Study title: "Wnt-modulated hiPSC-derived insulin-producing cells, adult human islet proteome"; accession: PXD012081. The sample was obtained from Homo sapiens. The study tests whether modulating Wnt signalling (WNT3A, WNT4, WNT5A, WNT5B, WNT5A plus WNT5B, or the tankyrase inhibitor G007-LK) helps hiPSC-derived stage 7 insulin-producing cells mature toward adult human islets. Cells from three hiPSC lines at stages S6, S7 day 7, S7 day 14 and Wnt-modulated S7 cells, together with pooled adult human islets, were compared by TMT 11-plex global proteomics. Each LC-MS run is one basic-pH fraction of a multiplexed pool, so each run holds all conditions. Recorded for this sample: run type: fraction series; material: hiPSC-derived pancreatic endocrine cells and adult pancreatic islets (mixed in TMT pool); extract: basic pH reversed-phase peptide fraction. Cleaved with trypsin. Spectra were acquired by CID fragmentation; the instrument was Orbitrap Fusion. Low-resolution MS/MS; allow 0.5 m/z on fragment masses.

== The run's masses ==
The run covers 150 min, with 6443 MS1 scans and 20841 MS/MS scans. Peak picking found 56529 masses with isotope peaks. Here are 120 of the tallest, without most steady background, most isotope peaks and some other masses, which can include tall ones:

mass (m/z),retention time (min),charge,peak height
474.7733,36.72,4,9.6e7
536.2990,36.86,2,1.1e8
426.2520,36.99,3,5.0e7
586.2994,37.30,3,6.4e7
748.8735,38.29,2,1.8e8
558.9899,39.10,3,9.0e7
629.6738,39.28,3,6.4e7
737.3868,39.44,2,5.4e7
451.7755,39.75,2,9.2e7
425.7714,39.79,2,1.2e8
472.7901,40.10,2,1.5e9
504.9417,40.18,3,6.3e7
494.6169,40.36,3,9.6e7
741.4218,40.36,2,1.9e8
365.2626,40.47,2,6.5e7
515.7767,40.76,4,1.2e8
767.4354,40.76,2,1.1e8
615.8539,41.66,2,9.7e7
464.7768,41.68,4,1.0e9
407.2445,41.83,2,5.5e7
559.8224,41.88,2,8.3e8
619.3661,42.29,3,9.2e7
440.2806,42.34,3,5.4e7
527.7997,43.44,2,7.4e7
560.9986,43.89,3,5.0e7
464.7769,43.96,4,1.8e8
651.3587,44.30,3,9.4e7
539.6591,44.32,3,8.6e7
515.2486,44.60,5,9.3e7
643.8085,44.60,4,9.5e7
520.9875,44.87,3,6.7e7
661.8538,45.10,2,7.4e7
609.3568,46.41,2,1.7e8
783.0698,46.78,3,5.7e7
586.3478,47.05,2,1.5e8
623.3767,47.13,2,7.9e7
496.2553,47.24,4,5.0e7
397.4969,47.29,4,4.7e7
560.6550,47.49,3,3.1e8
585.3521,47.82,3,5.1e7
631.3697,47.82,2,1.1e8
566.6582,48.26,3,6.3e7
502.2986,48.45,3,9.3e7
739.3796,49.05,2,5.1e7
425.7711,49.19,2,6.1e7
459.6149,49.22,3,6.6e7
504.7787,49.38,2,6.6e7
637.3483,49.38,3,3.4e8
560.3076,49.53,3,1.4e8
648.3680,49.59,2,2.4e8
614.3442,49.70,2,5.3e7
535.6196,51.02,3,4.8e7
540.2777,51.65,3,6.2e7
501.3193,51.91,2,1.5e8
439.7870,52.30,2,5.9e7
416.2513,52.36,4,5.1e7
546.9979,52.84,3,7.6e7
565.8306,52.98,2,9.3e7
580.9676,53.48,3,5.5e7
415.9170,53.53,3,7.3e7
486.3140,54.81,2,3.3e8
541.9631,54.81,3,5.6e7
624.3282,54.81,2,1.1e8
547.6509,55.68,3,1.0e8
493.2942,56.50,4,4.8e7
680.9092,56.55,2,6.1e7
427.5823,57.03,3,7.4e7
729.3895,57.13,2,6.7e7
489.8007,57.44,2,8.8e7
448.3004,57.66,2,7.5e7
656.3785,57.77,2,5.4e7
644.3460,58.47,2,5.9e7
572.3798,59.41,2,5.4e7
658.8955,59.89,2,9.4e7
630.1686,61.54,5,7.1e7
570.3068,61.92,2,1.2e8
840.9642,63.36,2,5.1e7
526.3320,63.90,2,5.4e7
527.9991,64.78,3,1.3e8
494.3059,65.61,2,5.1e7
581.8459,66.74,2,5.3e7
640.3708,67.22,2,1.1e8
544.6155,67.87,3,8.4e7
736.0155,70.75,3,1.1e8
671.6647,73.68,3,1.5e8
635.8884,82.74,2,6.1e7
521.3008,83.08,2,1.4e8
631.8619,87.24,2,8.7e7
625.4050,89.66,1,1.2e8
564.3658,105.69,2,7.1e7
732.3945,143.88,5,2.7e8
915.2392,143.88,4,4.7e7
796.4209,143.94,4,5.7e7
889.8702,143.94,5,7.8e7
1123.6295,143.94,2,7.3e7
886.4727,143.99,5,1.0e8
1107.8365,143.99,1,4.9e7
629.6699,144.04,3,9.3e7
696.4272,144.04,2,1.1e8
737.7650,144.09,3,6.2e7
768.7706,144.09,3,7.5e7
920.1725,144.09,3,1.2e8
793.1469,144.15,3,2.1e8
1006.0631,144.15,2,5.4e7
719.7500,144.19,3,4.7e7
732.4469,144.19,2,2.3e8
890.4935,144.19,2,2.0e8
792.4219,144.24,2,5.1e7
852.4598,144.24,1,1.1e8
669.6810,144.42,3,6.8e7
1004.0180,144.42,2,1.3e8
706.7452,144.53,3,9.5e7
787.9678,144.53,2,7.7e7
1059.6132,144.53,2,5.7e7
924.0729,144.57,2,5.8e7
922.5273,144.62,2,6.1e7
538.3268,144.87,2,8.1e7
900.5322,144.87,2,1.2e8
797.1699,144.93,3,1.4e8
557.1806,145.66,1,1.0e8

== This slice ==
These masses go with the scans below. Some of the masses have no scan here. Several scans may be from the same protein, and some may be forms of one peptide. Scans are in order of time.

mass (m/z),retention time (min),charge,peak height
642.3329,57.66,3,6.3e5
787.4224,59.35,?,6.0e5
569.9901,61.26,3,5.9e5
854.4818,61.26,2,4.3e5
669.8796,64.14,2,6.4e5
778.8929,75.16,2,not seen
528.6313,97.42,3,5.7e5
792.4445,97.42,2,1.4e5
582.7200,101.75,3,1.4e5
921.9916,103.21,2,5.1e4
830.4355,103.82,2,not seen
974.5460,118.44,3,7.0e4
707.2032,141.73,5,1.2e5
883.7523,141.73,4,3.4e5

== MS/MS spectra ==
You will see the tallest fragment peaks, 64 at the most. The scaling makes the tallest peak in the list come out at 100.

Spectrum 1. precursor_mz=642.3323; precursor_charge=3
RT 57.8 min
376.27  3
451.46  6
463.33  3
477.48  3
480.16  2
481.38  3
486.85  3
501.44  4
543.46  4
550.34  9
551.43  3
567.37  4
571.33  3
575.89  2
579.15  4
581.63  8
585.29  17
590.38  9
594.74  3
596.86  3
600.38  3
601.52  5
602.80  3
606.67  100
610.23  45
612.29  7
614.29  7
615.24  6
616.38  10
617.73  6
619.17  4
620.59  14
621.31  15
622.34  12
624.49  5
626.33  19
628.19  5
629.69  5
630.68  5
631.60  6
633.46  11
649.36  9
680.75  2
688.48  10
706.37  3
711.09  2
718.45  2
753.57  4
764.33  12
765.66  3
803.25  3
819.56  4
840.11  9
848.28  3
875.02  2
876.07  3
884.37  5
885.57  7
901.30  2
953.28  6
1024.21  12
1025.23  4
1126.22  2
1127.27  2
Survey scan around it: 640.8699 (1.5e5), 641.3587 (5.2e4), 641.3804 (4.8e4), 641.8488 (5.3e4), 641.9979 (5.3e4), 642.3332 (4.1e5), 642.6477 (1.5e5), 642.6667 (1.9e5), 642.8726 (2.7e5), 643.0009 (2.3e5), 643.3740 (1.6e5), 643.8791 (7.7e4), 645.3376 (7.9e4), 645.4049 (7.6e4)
Marked peaks:
y1 +K(tmt) 376.27
y2 +S 463.33
y3 +S 550.34
y4 +V 649.36
y5 +N(deam) 764.33
y6 +H 901.30
b2 +(tmt)-SY 480.16
b4 +C(cam)A 711.09
b5 +E 840.11
b6 +I 953.28
b7 +A 1024.21
b10^2 +HN(deam)V 688.48
y3 M+1 551.43
b7 M+1 1025.23
Best candidate: (tmt)-SYC(cam)AEIAHN(deam)VSSK(tmt) (high)
Source protein: Large ribosomal subunit protein eL32 (RPL32, P62910)

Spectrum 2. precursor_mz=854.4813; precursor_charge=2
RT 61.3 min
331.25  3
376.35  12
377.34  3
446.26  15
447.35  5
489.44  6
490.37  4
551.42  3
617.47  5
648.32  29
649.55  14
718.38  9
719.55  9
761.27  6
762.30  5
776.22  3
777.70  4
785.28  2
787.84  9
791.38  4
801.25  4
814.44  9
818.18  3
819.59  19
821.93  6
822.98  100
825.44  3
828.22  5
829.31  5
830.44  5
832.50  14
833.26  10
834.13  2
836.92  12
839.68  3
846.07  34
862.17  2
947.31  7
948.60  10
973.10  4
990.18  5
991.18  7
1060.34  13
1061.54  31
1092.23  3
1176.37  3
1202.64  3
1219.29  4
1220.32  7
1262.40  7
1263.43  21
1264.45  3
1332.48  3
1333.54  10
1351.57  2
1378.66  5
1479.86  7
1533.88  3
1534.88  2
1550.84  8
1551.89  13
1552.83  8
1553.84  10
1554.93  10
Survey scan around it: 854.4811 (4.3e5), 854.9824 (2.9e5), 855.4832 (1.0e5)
Marked peaks:
y1 +K(tmt) 376.35
y2 +L 489.44
y3 +Q 617.47
y4 +T 718.38
y7 +LTQ 1060.34
b1 +(tmt)-T 331.25
b2 +D 446.26
b4 +SD 648.32
b5 +L 761.27
b6 +T 862.17
b10 1332.48
b9-NH3 1202.64
y1 M+1 377.34
b2 M+1 447.35
Best candidate: (tmt)-TDSDLTQTQLK(tmt) (high)
Source protein: Protein angel homolog 2 (ANGEL2, Q5VTE6)

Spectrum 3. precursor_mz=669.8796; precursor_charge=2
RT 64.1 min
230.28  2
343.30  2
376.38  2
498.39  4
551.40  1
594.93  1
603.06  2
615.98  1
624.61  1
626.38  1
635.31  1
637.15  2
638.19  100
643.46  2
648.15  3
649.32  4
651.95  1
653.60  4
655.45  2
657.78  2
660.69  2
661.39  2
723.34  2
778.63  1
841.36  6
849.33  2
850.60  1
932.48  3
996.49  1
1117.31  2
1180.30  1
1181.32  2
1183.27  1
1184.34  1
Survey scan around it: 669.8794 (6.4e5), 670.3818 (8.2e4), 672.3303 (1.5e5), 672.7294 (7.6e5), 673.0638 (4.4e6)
Marked peaks:
y1 +K(tmt) 376.38
y3 +C(cam)L 649.32
Best candidate: (tmt)-LM(ox)AEC(cam)LK(tmt) (fairly high)
Source protein: Serine/threonine-protein kinase B-raf (BRAF, P15056)

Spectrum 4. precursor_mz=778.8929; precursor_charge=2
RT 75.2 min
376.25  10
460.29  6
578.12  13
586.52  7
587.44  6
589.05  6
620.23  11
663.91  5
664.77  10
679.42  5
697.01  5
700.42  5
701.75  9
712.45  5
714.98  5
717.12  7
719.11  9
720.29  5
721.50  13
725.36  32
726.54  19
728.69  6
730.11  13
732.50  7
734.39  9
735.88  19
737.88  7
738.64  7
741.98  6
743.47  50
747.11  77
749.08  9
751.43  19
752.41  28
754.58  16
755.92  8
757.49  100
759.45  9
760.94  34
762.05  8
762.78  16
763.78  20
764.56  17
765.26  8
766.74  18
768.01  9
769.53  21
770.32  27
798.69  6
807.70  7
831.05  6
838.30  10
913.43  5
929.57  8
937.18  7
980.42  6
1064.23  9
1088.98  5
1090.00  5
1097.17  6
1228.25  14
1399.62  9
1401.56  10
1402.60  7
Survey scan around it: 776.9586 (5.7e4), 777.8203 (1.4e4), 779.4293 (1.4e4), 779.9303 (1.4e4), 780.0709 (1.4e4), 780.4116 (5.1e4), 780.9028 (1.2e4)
Marked peaks:
y7 751.43
y7^2 376.25
y8 +S 838.30
b3 or y6 620.23
Best candidate: (tmt)-VMC(cam)VSMGSTTVR (fairly high)
Source protein: Receptor-type tyrosine-protein phosphatase F (PTPRF, P10586)

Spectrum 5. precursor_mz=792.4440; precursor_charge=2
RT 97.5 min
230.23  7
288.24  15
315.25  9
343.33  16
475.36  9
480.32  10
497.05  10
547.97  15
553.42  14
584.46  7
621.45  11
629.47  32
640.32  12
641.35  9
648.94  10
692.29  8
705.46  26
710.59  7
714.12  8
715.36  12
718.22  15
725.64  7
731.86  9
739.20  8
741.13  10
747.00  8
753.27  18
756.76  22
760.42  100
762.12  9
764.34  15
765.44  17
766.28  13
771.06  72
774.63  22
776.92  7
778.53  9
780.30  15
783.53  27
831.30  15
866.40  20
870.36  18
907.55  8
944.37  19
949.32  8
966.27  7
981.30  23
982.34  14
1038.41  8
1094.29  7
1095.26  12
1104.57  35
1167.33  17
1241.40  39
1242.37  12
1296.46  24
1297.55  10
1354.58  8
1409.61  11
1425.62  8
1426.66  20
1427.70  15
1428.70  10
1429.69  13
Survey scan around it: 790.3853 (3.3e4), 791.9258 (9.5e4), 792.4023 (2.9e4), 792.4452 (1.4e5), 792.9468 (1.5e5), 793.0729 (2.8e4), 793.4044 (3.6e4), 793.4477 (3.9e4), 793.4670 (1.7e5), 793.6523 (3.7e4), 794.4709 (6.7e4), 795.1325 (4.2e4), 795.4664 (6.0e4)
Marked peaks:
y2 +LR 288.24
y6 718.22
y7 +L 831.30
y8 +L 944.37
y9 +C(cam) 1104.57
y10 +H 1241.40
y10^2 621.45
b1 +(tmt)-L 343.33
b2 +H 480.32
b3 +C(cam) 640.32
b4 +L 753.27
b5 +L 866.40
b7 +TA 1038.41
b8 +E 1167.33
b8^2 584.46
b9 +E 1296.46
b9^2 648.94
b10 +L 1409.61
b10^2 705.46
b6-H2O 949.32
a1 315.25
precursor-H2O^2 783.53
y10 M+1 1242.37
b9 M+1 1297.55
Best candidate: (tmt)-LHC(cam)LLTAEELR (high)
Source protein: Endoribonuclease Dicer (DICER1, Q9UPY3)

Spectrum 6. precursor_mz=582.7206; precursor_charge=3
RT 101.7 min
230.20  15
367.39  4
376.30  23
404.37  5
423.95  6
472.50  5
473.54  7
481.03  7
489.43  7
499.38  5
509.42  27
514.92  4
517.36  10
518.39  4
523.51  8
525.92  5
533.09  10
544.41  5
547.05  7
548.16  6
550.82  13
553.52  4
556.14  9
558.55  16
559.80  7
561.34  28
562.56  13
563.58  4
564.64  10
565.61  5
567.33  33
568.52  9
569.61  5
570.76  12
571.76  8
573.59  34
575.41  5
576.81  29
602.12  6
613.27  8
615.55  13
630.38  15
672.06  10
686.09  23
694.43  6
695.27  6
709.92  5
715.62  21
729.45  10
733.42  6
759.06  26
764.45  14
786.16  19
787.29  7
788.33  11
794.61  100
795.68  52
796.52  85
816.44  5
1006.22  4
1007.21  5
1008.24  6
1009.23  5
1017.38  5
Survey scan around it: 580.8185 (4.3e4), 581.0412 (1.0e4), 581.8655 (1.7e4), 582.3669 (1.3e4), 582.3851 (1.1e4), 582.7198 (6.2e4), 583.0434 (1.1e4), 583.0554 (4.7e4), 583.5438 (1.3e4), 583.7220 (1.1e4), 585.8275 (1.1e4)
Marked peaks:
y1 +K(tmt) 376.30
y2 +K(tmt) 733.42
y3^2 +L 423.95
y5^2 +GN 509.42
y7^2 +LV 615.55
y8^2 +L 672.06
b2 +(tmt)-SS 404.37
b3 +L 517.36
b4 +L 630.38
b5 +V 729.45
b9^2 686.09
b3-H2O 499.38
a3 489.43
y9^2 or y2-H2O 715.62
precursor-H2O^3 576.81
b3 M+1 518.39
Best candidate: (tmt)-SSLLVGNLK(tmt)K(tmt) (high)
Source protein: Polyhomeotic-like protein 2 (PHC2, Q8IXK0)

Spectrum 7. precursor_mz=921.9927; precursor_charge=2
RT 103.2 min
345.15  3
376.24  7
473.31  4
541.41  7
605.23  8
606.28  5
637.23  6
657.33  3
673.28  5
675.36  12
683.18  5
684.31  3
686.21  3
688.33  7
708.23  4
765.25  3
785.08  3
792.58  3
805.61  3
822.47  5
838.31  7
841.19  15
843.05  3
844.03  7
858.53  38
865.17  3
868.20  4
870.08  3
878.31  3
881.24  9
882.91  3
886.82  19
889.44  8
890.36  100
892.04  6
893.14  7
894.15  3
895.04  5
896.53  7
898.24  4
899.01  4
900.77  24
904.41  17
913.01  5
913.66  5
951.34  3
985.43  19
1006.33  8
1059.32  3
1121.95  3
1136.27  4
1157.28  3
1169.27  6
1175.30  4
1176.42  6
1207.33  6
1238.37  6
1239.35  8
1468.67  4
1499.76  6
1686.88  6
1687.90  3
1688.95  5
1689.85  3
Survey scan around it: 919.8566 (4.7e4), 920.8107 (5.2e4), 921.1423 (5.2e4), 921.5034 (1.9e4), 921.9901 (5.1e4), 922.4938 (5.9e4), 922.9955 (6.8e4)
Marked peaks: none made
Best candidate: no reliable match

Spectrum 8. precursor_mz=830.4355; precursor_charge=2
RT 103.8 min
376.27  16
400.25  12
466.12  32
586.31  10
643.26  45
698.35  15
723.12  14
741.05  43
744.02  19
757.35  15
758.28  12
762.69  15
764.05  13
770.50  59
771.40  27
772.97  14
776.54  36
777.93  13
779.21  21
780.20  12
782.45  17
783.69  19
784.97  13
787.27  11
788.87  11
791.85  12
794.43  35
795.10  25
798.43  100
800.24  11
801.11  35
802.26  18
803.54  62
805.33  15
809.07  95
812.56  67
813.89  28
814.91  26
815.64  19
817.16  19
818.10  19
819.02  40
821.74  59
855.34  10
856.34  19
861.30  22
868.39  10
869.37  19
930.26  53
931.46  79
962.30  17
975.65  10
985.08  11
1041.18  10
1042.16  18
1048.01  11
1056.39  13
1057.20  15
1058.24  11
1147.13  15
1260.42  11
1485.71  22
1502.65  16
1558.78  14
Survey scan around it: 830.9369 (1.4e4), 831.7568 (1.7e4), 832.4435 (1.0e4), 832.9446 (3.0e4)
Marked peaks:
y7 776.54
y8 +W 962.30
y11 +INA 1260.42
b2 +(tmt)-GL 400.25
b5 +INA 698.35
b12 1485.71
y5-H2O 586.31
precursor-H2O^2 821.74
Best candidate: (tmt)-GLINAWTAAENDR (fairly high)
Source protein: EGF-like repeat and discoidin I-like domain-containing protein 3 (EDIL3, O43854)

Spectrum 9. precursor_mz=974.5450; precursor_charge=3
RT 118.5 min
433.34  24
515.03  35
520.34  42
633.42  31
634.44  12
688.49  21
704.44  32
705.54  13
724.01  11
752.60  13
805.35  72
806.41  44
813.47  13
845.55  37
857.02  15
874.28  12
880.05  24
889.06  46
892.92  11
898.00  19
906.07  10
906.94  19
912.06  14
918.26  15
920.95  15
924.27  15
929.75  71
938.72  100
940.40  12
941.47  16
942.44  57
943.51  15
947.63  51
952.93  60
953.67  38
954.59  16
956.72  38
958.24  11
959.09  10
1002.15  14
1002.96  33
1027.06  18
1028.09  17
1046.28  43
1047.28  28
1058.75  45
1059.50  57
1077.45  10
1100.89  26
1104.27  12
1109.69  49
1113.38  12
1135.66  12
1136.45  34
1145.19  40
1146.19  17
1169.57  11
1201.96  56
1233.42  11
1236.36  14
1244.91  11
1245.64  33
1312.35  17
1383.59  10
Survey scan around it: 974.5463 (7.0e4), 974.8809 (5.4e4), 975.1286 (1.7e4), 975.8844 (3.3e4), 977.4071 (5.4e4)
Marked peaks:
y2 +GK(tmt) 433.34
y3 +S 520.34
y4 +I 633.42
y5 +A 704.44
y6 +T 805.35
y17^2 874.28
y18^2 +M(ox) 947.63
b2 +(tmt)-TK(tmt) 688.49
b5^2 +PQD 515.03
b9^2 724.01
b10^2 +G 752.60
b12^2 +GE 845.55
b13^2 +S 889.06
b14^2 +V 938.72
b16^2 +AG 1002.96
b17^2 +I 1059.50
b18^2 +T 1109.69
b19^2 +A 1145.19
b20^2 +I 1201.96
b21^2 +S 1245.64
b13-H2O^2 880.05
b21-H2O^2 1236.36
y4 M+1 634.44
y5 M+1 705.54
y6 M+1 806.41
Best candidate: (tmt)-TK(tmt)PQDM(ox)ISAGGESVAGITAISGK(tmt) (fairly high) or (tmt)-TK(tmt)P(ox)QDMISAGGESVAGITAISGK(tmt) (very low)
Too few site-determining ions to place the modification firmly.
Source protein: Isoform 5 of Calpastatin (CAST, P20810-5) (or a close relative)

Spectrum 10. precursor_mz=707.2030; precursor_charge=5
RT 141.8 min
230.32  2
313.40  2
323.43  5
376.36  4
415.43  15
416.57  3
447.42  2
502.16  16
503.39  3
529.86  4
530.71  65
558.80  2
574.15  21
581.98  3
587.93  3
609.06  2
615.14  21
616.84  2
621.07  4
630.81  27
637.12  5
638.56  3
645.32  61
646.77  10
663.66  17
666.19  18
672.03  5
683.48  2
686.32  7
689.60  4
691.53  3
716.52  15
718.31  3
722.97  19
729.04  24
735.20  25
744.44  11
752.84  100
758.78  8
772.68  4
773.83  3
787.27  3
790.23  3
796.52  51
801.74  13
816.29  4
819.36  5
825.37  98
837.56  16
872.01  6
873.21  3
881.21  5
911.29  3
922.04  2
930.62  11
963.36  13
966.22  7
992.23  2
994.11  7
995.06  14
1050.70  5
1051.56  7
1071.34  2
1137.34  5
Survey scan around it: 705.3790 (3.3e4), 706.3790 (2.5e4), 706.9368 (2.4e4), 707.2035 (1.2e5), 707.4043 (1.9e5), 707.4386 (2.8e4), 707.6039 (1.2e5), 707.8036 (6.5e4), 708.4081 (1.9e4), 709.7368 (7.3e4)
Marked peaks:
y1 +K(tmt) 376.36
y4 +PGD 645.32
y5^2 +K(tmt) 502.16
y6^2 +G 530.71
y7^2 +S 574.15
y8^2 +I 630.81
y9^2 +A 666.19
y12^2 +GIT 801.74
y16^3 663.66
b10^2 744.44
b13^2 +GES 881.21
b15^2 +VA 966.22
b19^2 1137.34
b23^3 963.36
Best candidate: (tmt)-TK(tmt)PQDMISAGGESVAGITAISGK(tmt)PGDK(tmt) (high)
Source protein: Isoform 5 of Calpastatin (CAST, P20810-5) (or a close relative)

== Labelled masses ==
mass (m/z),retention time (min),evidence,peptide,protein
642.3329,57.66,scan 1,(tmt)-SYC(cam)AEIAHN(deam)VSSK(tmt),RPL32
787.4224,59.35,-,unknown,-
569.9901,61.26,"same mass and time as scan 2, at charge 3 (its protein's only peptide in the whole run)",(tmt)-TDSDLTQTQLK(tmt),ANGEL2 (rests on one peptide)
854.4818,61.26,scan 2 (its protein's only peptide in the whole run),(tmt)-TDSDLTQTQLK(tmt),ANGEL2 (rests on one peptide)
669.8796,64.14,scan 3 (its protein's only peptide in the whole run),(tmt)-LM(ox)AEC(cam)LK(tmt),BRAF (rests on one peptide)
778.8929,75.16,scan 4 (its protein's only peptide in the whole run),(tmt)-VMC(cam)VSMGSTTVR,PTPRF (rests on one peptide)
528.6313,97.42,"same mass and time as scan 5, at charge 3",(tmt)-LHC(cam)LLTAEELR,DICER1
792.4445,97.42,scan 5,(tmt)-LHC(cam)LLTAEELR,DICER1
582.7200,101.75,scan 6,(tmt)-SSLLVGNLK(tmt)K(tmt),PHC2
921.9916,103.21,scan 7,unknown,-
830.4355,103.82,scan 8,(tmt)-GLINAWTAAENDR,EDIL3
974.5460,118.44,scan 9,(tmt)-TK(tmt)PQDM(ox)ISAGGESVAGITAISGK(tmt) (site uncertain),CAST (or a close relative)
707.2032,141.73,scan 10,(tmt)-TK(tmt)PQDMISAGGESVAGITAISGK(tmt)PGDK(tmt),CAST (or a close relative)
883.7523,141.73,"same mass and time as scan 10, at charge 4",(tmt)-TK(tmt)PQDMISAGGESVAGITAISGK(tmt)PGDK(tmt),CAST (or a close relative)

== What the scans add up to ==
- Scans 9 and 10: 2 peptides of Isoform 5 of Calpastatin (CAST, P20810-5). These scans cover residues 162-188 of its 756 residues. Each could also come from a close relative.